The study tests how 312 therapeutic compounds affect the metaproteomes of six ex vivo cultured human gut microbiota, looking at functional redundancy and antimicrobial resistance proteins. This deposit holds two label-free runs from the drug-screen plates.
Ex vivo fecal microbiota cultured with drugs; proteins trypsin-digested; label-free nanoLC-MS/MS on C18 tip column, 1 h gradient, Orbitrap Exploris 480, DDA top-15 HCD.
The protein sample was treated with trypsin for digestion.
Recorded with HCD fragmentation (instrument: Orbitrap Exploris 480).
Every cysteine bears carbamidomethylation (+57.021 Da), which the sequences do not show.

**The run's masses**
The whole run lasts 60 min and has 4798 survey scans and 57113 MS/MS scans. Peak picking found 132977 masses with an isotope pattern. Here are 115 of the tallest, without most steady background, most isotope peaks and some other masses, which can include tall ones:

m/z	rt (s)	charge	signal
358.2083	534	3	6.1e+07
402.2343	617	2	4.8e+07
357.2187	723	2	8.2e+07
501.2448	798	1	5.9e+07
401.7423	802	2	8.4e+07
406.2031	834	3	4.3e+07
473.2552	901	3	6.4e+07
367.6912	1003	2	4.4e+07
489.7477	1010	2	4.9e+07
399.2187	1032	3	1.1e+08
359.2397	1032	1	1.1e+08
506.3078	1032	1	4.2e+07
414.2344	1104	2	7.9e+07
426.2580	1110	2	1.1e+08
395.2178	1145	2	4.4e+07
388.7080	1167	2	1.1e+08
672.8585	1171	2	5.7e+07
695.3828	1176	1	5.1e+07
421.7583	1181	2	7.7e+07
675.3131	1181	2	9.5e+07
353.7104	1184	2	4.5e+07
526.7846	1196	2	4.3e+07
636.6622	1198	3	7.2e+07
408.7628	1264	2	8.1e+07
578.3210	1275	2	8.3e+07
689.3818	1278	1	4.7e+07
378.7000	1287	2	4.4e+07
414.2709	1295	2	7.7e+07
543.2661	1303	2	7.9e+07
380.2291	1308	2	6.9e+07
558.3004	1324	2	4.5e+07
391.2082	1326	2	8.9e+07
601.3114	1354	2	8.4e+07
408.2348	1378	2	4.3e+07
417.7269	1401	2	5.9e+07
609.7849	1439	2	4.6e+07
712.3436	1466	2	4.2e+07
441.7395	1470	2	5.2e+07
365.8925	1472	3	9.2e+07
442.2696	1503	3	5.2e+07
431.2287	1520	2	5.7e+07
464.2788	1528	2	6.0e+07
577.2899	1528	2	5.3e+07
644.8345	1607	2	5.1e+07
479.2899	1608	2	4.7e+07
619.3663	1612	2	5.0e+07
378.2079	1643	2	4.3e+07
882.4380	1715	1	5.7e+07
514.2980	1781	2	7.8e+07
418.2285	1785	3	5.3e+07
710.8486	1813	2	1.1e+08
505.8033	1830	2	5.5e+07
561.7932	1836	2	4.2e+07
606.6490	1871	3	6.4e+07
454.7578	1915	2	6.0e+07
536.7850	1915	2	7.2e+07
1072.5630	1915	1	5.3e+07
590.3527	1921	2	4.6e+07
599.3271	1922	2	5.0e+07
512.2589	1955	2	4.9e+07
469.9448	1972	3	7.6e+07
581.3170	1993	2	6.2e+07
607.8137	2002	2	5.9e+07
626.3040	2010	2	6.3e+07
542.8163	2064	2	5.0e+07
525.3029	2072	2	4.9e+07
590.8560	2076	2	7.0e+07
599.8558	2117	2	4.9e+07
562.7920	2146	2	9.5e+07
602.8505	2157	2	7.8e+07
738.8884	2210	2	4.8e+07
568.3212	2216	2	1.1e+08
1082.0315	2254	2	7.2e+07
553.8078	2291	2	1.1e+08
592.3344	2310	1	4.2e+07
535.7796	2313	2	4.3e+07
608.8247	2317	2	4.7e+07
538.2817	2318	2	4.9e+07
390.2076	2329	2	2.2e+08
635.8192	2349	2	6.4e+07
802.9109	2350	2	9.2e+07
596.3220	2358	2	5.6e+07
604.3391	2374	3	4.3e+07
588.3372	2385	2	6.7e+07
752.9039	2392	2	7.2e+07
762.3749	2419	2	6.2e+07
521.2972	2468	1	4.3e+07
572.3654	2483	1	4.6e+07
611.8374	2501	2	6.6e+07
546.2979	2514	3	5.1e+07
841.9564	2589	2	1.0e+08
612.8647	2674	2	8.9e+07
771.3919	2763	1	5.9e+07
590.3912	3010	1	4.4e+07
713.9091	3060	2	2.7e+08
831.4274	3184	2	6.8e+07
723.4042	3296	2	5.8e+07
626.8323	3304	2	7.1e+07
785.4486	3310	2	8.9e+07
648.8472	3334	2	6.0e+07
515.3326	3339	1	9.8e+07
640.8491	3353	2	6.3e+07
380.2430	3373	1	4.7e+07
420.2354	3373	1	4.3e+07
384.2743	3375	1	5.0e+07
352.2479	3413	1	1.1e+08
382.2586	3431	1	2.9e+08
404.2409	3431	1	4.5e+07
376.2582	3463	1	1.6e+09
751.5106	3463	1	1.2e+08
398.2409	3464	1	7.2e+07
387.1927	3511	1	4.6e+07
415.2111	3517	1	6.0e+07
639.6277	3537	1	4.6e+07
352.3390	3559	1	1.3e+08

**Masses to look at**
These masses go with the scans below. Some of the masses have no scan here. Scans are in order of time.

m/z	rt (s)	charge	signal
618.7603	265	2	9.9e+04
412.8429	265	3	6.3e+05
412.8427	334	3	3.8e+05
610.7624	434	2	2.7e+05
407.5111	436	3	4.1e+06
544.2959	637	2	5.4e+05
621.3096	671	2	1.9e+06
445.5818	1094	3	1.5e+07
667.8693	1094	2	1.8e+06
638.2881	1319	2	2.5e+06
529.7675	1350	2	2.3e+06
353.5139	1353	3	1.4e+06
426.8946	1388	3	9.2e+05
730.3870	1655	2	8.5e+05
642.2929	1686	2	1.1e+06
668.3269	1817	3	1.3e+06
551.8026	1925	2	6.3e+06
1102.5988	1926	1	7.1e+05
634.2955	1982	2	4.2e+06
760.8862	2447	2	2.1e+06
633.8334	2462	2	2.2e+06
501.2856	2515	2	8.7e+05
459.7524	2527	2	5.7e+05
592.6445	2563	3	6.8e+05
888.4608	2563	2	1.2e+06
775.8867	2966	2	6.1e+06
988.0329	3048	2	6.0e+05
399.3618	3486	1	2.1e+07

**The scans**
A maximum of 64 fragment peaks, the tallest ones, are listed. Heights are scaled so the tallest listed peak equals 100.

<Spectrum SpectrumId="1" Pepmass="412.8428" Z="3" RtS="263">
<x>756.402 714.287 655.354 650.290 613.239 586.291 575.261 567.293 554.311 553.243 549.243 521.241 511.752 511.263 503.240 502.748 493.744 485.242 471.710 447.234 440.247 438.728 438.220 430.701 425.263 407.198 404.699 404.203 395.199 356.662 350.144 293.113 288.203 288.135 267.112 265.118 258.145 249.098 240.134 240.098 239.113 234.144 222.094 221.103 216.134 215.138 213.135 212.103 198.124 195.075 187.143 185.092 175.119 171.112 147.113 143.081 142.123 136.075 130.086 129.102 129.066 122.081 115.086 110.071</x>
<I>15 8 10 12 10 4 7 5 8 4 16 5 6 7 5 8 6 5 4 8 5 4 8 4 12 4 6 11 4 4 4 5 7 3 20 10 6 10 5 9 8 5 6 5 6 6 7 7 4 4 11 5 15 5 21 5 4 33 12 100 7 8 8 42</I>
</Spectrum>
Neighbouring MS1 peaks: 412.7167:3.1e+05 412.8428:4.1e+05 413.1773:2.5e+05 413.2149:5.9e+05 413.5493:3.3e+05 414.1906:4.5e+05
Annotation: 147.113 (y1), 234.144 (y2), 575.261 (y5), 288.135 (y5++), 356.662 (y6++), 471.710 (y8++), 553.243 (y9++), 129.102 (y1-H2O), 130.086 (y1-NH3), 216.134 (y2-H2O), 511.263 (y5-CH4SO), 521.241 (y9-CH4SO++), 267.112 (a2), 110.071 (H immonium), 136.075 (Y immonium)
Assignment: MYETHHGM(ox)SK
Reliability: 99%

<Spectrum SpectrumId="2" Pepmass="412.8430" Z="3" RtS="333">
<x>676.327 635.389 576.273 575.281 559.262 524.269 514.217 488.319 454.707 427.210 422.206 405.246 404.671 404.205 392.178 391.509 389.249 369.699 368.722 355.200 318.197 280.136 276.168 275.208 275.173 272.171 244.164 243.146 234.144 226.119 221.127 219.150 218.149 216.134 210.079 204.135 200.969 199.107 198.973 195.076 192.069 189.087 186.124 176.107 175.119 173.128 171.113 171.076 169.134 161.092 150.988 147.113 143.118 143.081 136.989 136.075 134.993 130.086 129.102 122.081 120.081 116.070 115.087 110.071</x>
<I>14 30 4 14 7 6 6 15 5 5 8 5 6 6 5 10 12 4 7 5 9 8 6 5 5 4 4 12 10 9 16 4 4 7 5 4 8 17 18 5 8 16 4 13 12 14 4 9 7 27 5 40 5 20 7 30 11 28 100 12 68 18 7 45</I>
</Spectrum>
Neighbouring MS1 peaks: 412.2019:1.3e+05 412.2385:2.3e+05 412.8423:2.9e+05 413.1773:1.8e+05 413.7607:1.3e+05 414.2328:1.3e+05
Annotation: 147.113 (y1), 234.144 (y2), 422.206 (y4), 559.262 (y5), 280.136 (y5++), 129.102 (y1-H2O), 130.086 (y1-NH3), 216.134 (y2-H2O), 454.707 (y8-H2O++), 391.509 (precursor-CH4SO+++), 110.071 (H immonium), 136.075 (Y immonium)
Assignment: M(ox)YETHHGMSK
Reliability: 90%

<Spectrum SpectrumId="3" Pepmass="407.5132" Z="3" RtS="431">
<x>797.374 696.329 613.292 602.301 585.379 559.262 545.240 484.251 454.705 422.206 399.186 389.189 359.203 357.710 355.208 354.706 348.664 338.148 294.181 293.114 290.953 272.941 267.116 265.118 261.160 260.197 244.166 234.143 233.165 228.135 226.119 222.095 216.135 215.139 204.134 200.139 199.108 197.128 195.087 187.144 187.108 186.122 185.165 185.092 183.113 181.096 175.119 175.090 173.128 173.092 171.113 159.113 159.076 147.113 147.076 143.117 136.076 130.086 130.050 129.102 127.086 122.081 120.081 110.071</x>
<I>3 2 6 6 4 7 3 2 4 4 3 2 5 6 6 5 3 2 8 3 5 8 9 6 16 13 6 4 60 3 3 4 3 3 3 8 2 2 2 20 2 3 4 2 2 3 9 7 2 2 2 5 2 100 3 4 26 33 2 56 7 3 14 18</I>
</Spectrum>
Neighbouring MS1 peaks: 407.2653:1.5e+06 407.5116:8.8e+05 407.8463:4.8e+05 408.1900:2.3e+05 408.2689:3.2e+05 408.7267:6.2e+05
Compared with scan 1, this peptide measures about 15.99 Da lighter. Shared peaks include that scan's y1 and y2. Shifted by that mass, divided by the ion's charge: scan 1's y5 to 559.262, y6++ to 348.664, y9++ to 545.240.
Annotation: 147.113 (y1), 234.143 (y2), 422.206 (y4), 559.262 (y5), 696.329 (y6), 348.664 (y6++), 797.374 (y7), 399.186 (y7++), 545.240 (y9++), 129.102 (y1-H2O), 130.086 (y1-NH3), 216.135 (y2-H2O), 454.705 (y8-H2O++), 267.116 (a2), 110.071 (H immonium), 136.076 (Y immonium)
Assignment: MYETHHGMSK
Reliability: 99%

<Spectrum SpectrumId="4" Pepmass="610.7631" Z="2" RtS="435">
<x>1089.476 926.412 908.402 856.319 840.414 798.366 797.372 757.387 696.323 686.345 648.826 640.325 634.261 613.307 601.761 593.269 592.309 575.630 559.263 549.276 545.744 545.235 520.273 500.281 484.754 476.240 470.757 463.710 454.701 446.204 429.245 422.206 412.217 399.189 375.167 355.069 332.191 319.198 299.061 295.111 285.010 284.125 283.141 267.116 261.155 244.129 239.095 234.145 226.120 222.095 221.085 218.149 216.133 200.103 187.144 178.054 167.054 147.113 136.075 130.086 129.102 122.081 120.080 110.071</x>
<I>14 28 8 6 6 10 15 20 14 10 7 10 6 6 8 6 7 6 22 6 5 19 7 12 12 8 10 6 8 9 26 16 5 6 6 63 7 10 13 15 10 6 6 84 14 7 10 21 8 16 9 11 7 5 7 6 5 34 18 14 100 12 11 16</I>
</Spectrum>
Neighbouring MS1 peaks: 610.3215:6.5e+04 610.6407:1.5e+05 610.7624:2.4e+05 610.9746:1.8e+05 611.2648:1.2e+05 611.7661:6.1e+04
Same neutral mass as scan 3, at another charge and at about the same time. The peaks in common include scan 3's y1, y2, y4, y5, y6, y7 and y7++.
Annotation: 147.113 (y1), 234.145 (y2), 422.206 (y4), 559.263 (y5), 696.323 (y6), 797.372 (y7), 399.189 (y7++), 926.412 (y8), 463.710 (y8++), 1089.476 (y9), 295.111 (b2), 129.102 (y1-H2O), 130.086 (y1-NH3), 216.133 (y2-H2O), 908.402 (y8-H2O), 454.701 (y8-H2O++), 267.116 (a2), 601.761 (precursor-H2O++), 110.071 (H immonium), 136.075 (Y immonium)
Assignment: MYETHHGMSK
Reliability: 99%

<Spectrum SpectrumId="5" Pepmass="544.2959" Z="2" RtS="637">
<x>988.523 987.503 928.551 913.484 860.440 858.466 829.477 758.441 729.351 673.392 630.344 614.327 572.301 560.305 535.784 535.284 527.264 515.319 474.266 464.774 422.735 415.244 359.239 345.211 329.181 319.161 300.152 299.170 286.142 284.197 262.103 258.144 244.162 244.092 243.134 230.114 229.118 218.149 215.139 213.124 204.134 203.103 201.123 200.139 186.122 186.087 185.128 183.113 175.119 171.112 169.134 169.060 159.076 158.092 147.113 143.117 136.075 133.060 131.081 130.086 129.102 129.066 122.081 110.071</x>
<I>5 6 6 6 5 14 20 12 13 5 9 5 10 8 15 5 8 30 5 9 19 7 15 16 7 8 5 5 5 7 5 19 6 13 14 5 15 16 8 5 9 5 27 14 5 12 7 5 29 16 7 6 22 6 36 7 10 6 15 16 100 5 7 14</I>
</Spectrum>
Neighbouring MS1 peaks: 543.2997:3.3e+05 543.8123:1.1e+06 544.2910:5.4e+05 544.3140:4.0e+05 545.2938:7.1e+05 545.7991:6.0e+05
Annotation: 175.119 (y1), 359.239 (y3), 474.266 (y4), 422.735 (y7++), 614.327 (b5), 729.351 (b6), 158.092 (y1-NH3), 286.142 (y5-H2O++), 535.784 (precursor-NH3++)
Assignment: KDRVDDALR
Reliability: 95%

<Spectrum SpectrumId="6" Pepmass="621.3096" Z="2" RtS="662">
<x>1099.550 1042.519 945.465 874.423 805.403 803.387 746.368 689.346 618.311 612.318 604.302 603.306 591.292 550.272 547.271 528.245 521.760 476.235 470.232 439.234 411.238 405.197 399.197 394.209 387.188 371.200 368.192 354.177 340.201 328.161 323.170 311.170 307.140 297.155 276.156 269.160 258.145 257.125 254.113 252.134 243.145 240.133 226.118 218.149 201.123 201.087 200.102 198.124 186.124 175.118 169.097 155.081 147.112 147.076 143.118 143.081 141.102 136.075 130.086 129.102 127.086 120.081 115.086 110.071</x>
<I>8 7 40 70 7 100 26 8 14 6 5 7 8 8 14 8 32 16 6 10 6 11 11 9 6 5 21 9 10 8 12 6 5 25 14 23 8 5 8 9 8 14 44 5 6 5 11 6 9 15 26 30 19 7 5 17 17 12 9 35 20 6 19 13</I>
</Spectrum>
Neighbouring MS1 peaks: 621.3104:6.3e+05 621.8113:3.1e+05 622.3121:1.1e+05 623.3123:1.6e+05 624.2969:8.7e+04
Annotation: 147.112 (y1), 276.156 (y2), 405.197 (y3), 476.235 (y4), 547.271 (y5), 618.311 (y6), 689.346 (y7), 874.423 (y10), 945.465 (y11), 226.118 (b3), 297.155 (b4), 368.192 (b5), 129.102 (y1-H2O), 130.086 (y1-NH3), 258.145 (y2-H2O), 387.188 (y3-H2O), 198.124 (a3), 269.160 (a4), 200.102 (int AAG), 240.133 (int PAA), 257.125 (int AAGG), 354.177 (int PAAGG)
Assignment: AGPAAGGAAAAAEEK
Reliability: 98%

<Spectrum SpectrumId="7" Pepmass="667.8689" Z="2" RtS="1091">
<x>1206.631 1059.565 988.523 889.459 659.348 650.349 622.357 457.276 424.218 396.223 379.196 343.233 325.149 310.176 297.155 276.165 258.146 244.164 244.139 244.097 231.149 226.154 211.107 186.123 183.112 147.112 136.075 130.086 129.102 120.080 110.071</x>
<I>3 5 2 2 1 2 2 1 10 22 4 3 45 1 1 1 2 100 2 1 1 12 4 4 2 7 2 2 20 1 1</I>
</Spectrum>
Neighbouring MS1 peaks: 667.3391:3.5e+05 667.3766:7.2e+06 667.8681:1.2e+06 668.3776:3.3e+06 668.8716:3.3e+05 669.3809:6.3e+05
Annotation: 147.112 (y1), 889.459 (y7), 988.523 (y8), 1206.631 (y10), 129.102 (y1-H2O), 130.086 (y1-NH3), 258.146 (y2-H2O), 659.348 (precursor-NH3++), 120.080 (F immonium)
Assignment: KFAVDQEKLEK
Reliability: 90%

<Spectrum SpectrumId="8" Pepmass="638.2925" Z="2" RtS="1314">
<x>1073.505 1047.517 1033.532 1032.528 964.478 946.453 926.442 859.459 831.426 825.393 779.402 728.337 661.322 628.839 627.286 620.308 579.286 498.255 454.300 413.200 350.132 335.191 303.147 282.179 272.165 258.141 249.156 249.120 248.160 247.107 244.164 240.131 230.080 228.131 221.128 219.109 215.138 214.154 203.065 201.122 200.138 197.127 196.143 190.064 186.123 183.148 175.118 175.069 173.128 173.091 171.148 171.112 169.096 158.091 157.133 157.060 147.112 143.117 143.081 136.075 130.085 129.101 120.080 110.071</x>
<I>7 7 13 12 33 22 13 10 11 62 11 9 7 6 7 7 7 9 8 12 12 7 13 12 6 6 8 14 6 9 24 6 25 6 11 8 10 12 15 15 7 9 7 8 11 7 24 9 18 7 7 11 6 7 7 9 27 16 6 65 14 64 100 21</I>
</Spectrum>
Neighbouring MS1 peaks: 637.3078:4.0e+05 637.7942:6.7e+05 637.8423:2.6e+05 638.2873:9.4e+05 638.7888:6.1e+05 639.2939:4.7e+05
Annotation: 147.112 (y1), 248.160 (y2), 335.191 (y3), 498.255 (y4), 627.286 (y5), 728.337 (y6), 825.393 (y7), 413.200 (y7++), 926.442 (y8), 1073.505 (y9), 203.065 (b2), 350.132 (b3), 129.101 (y1-H2O), 130.085 (y1-NH3), 175.069 (a2), 120.080 (F immonium), 136.075 (Y immonium)
Assignment: SDFTPTEYSTK
Reliability: 99%

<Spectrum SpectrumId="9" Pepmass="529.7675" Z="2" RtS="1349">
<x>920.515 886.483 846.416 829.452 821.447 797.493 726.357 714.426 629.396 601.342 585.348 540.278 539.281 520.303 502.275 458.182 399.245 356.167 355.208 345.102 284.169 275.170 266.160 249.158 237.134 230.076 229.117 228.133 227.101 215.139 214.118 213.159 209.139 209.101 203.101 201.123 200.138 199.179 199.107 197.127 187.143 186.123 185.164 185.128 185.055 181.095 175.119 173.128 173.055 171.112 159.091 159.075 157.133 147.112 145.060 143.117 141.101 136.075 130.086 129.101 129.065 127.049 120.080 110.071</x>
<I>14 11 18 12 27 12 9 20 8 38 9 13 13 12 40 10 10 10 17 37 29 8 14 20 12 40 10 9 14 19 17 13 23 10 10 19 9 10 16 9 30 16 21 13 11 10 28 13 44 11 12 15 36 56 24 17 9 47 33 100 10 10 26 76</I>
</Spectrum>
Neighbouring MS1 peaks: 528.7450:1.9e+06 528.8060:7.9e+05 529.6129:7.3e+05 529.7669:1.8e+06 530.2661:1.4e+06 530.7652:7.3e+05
Annotation: 147.112 (y1), 284.169 (y2), 355.208 (y3), 502.275 (y4), 601.342 (y5), 714.426 (y6), 829.452 (y7), 173.055 (b2), 230.076 (b3), 345.102 (b4), 458.182 (b5), 129.101 (y1-H2O), 130.086 (y1-NH3), 266.160 (y2-H2O), 145.060 (a2), 356.167 (int FAH), 110.071 (H immonium), 120.080 (F immonium)
Assignment: DGGDLVFAHK
Reliability: 99%

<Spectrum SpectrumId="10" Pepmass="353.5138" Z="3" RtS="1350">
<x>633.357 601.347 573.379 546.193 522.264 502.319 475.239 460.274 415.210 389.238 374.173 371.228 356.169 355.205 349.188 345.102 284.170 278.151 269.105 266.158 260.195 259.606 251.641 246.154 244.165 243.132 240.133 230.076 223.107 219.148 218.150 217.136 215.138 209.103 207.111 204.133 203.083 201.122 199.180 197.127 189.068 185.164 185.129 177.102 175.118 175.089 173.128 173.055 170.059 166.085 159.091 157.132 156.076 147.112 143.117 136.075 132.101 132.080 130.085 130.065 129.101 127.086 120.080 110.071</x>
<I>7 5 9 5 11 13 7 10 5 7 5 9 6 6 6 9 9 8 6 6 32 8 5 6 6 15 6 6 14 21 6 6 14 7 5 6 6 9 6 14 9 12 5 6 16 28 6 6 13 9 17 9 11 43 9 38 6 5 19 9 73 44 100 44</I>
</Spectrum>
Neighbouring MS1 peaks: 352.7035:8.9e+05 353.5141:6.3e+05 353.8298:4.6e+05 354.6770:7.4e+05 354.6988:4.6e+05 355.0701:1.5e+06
The same neutral mass as scan 9, in a different charge state and at about the same time. The peaks in common include scan 9's b2, b3, b4, y1, y2, y3 and y5.
Annotation: 147.112 (y1), 284.170 (y2), 355.205 (y3), 251.641 (y4++), 601.347 (y5), 173.055 (b2), 230.076 (b3), 345.102 (b4), 129.101 (y1-H2O), 130.085 (y1-NH3), 266.158 (y2-H2O), 356.169 (int FAH), 110.071 (H immonium), 120.080 (F immonium)
Assignment: DGGDLVFAHK
Reliability: 99%

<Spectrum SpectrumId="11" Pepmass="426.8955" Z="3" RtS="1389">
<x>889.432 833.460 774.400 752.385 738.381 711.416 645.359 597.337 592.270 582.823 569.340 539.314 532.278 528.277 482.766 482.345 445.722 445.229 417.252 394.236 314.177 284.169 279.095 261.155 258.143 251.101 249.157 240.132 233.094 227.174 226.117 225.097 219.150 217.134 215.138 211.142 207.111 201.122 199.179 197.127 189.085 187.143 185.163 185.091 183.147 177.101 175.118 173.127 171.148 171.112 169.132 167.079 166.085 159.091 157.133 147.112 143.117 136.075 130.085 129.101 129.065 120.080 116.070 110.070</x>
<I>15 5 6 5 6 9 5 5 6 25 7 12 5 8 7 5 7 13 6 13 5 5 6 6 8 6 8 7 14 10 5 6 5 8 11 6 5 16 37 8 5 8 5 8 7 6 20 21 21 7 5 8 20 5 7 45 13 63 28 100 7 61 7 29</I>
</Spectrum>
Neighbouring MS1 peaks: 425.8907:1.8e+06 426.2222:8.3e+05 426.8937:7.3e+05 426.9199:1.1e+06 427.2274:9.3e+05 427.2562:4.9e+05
Annotation: no ion series assigned
Assignment: not identified

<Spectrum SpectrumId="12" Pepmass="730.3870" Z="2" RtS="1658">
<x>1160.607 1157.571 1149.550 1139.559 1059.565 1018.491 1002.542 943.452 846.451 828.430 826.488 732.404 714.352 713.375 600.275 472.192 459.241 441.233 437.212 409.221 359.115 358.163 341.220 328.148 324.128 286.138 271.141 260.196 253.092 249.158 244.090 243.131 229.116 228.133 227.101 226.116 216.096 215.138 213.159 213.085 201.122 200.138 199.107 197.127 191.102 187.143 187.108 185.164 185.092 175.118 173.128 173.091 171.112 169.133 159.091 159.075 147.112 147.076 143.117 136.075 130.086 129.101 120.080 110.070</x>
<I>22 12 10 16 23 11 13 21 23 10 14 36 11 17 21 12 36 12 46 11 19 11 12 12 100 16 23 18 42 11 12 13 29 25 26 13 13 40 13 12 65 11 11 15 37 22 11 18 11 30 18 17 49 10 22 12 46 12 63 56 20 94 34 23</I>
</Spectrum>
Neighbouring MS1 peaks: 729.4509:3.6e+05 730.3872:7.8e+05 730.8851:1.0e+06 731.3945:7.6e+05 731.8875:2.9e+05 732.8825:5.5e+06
Annotation: 147.112 (y1), 260.196 (y2), 846.451 (y7), 1002.542 (y9), 1059.565 (y10), 1160.607 (y11), 171.112 (b2), 129.101 (y1-H2O), 130.086 (y1-NH3), 143.117 (a2)
Assignment: GLETGGVEEVQTIK
Reliability: 99%

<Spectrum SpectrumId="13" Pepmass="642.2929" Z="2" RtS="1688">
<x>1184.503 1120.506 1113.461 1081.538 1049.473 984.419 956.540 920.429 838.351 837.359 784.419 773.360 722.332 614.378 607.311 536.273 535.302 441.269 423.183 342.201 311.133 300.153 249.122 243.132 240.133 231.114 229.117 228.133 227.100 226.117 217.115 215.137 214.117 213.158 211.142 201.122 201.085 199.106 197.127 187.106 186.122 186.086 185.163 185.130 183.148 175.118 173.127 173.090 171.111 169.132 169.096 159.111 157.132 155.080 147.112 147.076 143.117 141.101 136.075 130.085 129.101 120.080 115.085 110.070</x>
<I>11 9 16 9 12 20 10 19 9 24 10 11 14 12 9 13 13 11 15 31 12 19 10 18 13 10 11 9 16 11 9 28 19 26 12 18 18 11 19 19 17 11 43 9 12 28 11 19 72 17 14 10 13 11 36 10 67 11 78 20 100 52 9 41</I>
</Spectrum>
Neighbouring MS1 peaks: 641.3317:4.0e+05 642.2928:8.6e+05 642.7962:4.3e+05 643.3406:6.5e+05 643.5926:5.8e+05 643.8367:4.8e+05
Annotation: 147.112 (y1), 423.183 (y3), 536.273 (y4), 607.311 (y5), 722.332 (y6), 837.359 (y7), 984.419 (y8), 1113.461 (y9), 1184.503 (y10), 171.111 (b2), 300.153 (b3), 129.101 (y1-H2O), 130.085 (y1-NH3), 773.360 (y7-CH4SO), 920.429 (y8-CH4SO), 1049.473 (y9-CH4SO), 1120.506 (y10-CH4SO), 143.117 (a2), 120.080 (F immonium)
Assignment: VAEFDDALM(ox)EK
Reliability: 99%

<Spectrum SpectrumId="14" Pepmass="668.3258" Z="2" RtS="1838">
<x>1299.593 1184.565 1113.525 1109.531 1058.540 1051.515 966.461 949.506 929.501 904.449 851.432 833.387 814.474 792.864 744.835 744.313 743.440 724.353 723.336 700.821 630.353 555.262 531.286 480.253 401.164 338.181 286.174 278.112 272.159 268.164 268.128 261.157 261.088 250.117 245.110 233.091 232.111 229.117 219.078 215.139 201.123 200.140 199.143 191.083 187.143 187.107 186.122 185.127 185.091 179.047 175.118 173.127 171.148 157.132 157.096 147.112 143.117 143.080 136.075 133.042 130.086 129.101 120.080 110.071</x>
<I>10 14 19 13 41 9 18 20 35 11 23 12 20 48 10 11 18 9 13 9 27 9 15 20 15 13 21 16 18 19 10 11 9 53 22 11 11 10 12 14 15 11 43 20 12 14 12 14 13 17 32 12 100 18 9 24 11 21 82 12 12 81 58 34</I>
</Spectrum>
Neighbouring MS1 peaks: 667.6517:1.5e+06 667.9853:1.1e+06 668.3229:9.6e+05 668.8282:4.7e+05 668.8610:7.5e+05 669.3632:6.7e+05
Annotation: 175.118 (y1), 531.286 (y4), 630.353 (y5), 743.440 (y6), 814.474 (y7), 929.501 (y8), 1058.540 (y9), 278.112 (b2), 261.088 (b2-NH3), 250.117 (a2), 136.075 (Y immonium)
Assignment: NYEDAIVLNER
Reliability: 90%

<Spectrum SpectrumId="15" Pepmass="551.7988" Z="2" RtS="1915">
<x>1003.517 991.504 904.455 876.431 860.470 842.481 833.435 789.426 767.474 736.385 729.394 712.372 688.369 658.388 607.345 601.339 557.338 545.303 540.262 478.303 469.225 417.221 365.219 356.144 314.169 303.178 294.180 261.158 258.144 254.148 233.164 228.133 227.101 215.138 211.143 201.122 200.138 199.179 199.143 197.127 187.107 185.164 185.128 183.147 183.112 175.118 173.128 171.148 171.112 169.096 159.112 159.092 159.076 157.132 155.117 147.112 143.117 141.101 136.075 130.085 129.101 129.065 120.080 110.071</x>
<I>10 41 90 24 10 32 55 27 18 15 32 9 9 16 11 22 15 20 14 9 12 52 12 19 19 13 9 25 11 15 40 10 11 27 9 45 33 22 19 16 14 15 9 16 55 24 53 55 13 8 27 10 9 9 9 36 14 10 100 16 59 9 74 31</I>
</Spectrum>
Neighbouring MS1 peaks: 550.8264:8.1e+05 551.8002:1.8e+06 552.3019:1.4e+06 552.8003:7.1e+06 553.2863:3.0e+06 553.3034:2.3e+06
Annotation: 175.118 (y1), 303.178 (y2), 545.303 (y4), 658.388 (y5), 789.426 (y6), 904.455 (y7), 1003.517 (y8), 199.143 (b2), 314.169 (b3), 171.148 (a2)
Assignment: VVDMLLEQR
Reliability: 99%

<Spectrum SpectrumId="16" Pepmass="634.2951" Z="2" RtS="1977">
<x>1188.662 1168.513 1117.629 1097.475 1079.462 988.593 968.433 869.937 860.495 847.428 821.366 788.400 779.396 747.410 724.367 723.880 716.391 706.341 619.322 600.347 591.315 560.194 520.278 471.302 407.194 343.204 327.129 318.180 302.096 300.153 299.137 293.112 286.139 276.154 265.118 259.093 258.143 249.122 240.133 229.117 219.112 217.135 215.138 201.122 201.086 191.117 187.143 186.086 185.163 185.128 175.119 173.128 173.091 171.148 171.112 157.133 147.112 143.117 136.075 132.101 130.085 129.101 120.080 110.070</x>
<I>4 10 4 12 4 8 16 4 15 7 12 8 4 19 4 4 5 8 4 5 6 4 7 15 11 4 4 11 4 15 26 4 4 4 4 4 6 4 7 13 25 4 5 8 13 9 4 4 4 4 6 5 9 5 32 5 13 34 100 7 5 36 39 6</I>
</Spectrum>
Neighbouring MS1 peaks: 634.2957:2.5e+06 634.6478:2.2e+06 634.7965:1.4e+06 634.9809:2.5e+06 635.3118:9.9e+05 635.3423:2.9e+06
Relative to scan 13, the neutral mass is about 16.00 Da lighter. Shared peaks include that scan's b2, b3 and y1. Moved by the same mass: that scan's y3 to 407.194, y4 to 520.278, y5 to 591.315, y6 to 706.341, y7 to 821.366.
Annotation: 147.112 (y1), 276.154 (y2), 407.194 (y3), 520.278 (y4), 591.315 (y5), 706.341 (y6), 821.366 (y7), 968.433 (y8), 1097.475 (y9), 1168.513 (y10), 171.112 (b2), 300.153 (b3), 129.101 (y1-H2O), 130.085 (y1-NH3), 258.143 (y2-H2O), 1079.462 (y9-H2O), 143.117 (a2), 302.096 (int DDA), 120.080 (F immonium)
Assignment: VAEFDDALMEK
Reliability: 99%

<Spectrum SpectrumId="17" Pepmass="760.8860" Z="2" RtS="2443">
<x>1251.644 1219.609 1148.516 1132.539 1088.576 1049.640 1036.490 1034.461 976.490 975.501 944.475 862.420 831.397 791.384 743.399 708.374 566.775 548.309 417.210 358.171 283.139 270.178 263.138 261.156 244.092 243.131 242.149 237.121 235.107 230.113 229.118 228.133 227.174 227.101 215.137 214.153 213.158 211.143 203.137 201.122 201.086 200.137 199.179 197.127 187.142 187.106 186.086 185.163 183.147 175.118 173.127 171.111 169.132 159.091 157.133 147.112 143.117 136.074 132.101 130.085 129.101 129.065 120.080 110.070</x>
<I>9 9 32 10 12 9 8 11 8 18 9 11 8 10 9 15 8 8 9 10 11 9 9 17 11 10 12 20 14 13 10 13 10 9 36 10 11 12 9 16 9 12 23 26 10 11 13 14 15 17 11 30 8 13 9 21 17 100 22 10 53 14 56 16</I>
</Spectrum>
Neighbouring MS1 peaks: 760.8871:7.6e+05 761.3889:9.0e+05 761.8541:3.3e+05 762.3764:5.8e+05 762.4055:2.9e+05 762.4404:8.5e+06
Annotation: 132.101 (y1), 203.137 (y2), 791.384 (b7), 862.420 (b8), 1034.461 (b10), 1148.516 (b11), 242.149 (y3-H2O), 120.080 (F immonium)
Assignment: KSLDFAEAGDNIGAL
Reliability: 90%

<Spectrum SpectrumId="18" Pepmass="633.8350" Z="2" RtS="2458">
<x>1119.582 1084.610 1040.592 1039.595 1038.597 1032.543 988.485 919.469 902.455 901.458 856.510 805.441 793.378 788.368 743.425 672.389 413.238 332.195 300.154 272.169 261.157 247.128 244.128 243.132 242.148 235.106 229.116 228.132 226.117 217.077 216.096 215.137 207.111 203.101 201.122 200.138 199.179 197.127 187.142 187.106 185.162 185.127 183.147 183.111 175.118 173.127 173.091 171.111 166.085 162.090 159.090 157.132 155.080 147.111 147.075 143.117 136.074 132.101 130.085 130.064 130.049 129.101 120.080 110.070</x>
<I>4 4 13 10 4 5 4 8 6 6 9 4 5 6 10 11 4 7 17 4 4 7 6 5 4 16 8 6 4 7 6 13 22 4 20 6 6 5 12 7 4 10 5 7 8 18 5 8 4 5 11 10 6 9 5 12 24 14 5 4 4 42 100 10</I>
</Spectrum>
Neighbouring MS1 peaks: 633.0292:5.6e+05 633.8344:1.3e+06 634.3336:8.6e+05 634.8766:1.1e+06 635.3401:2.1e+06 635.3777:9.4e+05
Annotation: 132.101 (y1), 247.128 (y2), 919.469 (y8), 1032.543 (y9), 1119.582 (y10), 235.106 (b2), 805.441 (b7), 229.116 (y2-H2O), 901.458 (y8-H2O), 902.455 (b8-NH3), 207.111 (a2), 120.080 (F immonium)
Assignment: FSIDKLTNTDL
Reliability: 99%

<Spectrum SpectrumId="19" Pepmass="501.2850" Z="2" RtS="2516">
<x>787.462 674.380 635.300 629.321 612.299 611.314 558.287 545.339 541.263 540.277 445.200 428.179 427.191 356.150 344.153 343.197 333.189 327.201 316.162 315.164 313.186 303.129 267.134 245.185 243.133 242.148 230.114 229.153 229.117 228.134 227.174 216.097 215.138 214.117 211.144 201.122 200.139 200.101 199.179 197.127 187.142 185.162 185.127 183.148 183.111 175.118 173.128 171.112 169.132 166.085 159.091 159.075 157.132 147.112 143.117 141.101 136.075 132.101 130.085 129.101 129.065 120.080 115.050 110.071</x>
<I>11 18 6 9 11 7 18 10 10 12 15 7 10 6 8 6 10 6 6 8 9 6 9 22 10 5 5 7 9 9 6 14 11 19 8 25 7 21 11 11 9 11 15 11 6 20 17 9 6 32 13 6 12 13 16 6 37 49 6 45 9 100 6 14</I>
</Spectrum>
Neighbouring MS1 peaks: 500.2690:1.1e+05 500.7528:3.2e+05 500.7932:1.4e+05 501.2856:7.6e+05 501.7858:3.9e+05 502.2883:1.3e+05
Annotation: 132.101 (y1), 245.185 (y2), 216.097 (b2), 303.129 (b3), 445.200 (b5), 558.287 (b6), 629.321 (b7), 227.174 (y2-H2O), 356.150 (b4-H2O), 427.191 (b5-H2O), 428.179 (b5-NH3), 540.277 (b6-H2O), 541.263 (b6-NH3), 611.314 (b7-H2O), 612.299 (b7-NH3), 230.114 (int SAA), 313.186 (int LAQ), 327.201 (int AALA), 343.197 (int SAAL), 344.153 (int NSAA)
Assignment: TNSAALAQIL
Reliability: 99%

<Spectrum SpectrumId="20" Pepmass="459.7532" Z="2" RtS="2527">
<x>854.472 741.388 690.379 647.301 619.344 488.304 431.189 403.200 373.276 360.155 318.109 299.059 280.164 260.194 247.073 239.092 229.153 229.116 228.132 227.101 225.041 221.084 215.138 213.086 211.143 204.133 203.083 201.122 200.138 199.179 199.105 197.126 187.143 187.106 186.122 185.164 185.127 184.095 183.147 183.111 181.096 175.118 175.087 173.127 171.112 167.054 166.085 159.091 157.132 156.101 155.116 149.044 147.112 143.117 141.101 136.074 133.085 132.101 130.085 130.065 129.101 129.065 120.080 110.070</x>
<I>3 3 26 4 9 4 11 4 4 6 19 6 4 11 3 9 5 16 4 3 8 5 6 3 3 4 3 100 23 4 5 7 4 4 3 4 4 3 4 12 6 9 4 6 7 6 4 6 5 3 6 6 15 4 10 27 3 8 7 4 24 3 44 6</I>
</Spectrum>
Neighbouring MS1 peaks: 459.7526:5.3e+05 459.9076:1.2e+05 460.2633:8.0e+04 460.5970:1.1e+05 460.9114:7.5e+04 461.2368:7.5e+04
Annotation: 147.112 (y1), 260.194 (y2), 373.276 (y3), 488.304 (y4), 619.344 (y5), 690.379 (y6), 229.116 (b2), 431.189 (b4), 129.101 (y1-H2O), 130.085 (y1-NH3), 201.122 (a2), 403.200 (a4), 318.109 (int AMD), 360.155 (int MDL)
Assignment: DLAMDLLK
Reliability: 99%

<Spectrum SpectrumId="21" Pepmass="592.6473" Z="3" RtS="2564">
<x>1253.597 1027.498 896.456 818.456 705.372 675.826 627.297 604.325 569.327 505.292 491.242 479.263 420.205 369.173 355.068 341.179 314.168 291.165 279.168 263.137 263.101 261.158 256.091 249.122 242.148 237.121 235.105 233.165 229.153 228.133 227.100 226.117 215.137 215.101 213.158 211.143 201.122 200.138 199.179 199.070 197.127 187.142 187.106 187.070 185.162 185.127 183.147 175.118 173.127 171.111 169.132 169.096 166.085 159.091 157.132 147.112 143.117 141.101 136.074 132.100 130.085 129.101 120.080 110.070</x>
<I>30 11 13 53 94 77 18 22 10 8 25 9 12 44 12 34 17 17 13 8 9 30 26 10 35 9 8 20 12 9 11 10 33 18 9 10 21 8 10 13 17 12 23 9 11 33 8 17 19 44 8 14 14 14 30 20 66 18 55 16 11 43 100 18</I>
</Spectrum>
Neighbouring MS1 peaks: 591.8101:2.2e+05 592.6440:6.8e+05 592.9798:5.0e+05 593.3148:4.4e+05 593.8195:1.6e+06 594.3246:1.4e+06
Annotation: 175.118 (y1), 505.292 (y4), 896.456 (y7), 1027.498 (y8), 1253.597 (y10), 627.297 (y10++), 675.826 (y11++), 171.111 (b2), 242.148 (b3), 143.117 (a2), 136.074 (Y immonium)
Assignment: AVAIAPPEMYIDMAKR
Reliability: 99%

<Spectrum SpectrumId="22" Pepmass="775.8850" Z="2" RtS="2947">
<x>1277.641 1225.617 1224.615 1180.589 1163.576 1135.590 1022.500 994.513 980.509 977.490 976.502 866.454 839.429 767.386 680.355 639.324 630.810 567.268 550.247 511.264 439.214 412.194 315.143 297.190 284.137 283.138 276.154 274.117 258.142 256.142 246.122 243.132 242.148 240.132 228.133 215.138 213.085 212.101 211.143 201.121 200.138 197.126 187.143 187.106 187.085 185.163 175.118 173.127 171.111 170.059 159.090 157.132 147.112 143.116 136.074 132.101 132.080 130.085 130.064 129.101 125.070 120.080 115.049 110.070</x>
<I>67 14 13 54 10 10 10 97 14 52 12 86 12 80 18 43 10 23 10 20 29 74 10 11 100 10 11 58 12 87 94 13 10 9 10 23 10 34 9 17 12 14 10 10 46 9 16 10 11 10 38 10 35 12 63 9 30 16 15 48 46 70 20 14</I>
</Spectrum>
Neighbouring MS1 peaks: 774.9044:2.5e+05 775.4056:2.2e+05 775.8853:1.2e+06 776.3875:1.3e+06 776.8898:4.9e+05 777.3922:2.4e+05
Annotation: 147.112 (y1), 276.154 (y2), 439.214 (y3), 567.268 (y4), 680.355 (y5), 767.386 (y6), 866.454 (y7), 994.513 (y8), 1180.589 (y9), 1277.641 (y10), 639.324 (y10++), 274.117 (b2), 129.101 (y1-H2O), 130.085 (y1-NH3), 258.142 (y2-H2O), 550.247 (y4-NH3), 976.502 (y8-H2O), 977.490 (y8-NH3), 630.810 (y10-NH3++), 246.122 (a2), 173.127 (int SL-CO), 187.106 (int VS), 200.138 (int QV-CO), 201.121 (int SL), 228.133 (int QV), 242.148 (int LQ), 256.142 (int WP-CO), 284.137 (int WP), 315.143 (int WQ), 412.194 (int PWQ), 511.264 (int PWQV), 136.074 (Y immonium), 159.090 (W immonium)
Assignment: SWPWQVSLQYEK
Reliability: 99%

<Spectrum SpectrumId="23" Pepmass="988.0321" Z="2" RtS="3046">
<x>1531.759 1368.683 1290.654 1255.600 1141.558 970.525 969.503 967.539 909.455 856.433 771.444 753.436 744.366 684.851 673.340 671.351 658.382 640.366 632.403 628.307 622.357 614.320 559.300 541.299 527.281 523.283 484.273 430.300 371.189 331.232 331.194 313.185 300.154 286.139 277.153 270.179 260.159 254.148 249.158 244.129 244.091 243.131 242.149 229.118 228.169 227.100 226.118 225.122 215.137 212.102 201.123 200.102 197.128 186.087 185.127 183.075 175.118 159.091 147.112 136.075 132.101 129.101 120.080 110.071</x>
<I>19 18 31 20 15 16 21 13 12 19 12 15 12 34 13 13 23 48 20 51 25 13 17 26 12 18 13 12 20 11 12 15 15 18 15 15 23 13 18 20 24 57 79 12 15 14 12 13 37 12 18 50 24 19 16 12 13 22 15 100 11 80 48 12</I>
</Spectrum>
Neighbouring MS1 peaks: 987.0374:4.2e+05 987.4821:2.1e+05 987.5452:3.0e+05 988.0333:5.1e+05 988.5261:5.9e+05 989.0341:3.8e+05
Annotation: 132.101 (y1), 260.159 (y2), 331.194 (y3), 242.149 (b2), 371.189 (b3), 484.273 (b4), 856.433 (b7), 1141.558 (b10), 1255.600 (b11), 628.307 (b11++), 1368.683 (b12), 684.851 (b12++), 1531.759 (b13), 243.131 (y2-NH3), 313.185 (y3-H2O), 225.122 (b2-NH3), 286.139 (int LGD), 300.154 (int ELG), 136.075 (Y immonium)
Assignment: LQELKDELGDNLYIAQL
Reliability: 90%

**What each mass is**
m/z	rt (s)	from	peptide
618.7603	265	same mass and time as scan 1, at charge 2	MYETHHGM(ox)SK
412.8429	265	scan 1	MYETHHGM(ox)SK
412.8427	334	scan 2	M(ox)YETHHGMSK
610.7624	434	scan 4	MYETHHGMSK
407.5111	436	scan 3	MYETHHGMSK
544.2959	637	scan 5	KDRVDDALR
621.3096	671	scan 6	AGPAAGGAAAAAEEK
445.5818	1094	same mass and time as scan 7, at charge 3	KFAVDQEKLEK
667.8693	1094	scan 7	KFAVDQEKLEK
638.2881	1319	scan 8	SDFTPTEYSTK
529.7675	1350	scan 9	DGGDLVFAHK
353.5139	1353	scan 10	DGGDLVFAHK
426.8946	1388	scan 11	unknown
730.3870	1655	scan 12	GLETGGVEEVQTIK
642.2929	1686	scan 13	VAEFDDALM(ox)EK
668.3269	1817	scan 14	NYEDAIVLNER
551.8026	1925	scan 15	VVDMLLEQR
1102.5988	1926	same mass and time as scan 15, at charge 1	VVDMLLEQR
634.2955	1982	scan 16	VAEFDDALMEK
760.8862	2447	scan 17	KSLDFAEAGDNIGAL
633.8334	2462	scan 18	FSIDKLTNTDL
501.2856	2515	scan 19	TNSAALAQIL
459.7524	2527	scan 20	DLAMDLLK
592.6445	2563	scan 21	AVAIAPPEMYIDMAKR
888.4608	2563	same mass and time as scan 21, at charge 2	AVAIAPPEMYIDMAKR
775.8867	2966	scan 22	SWPWQVSLQYEK
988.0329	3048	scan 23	LQELKDELGDNLYIAQL
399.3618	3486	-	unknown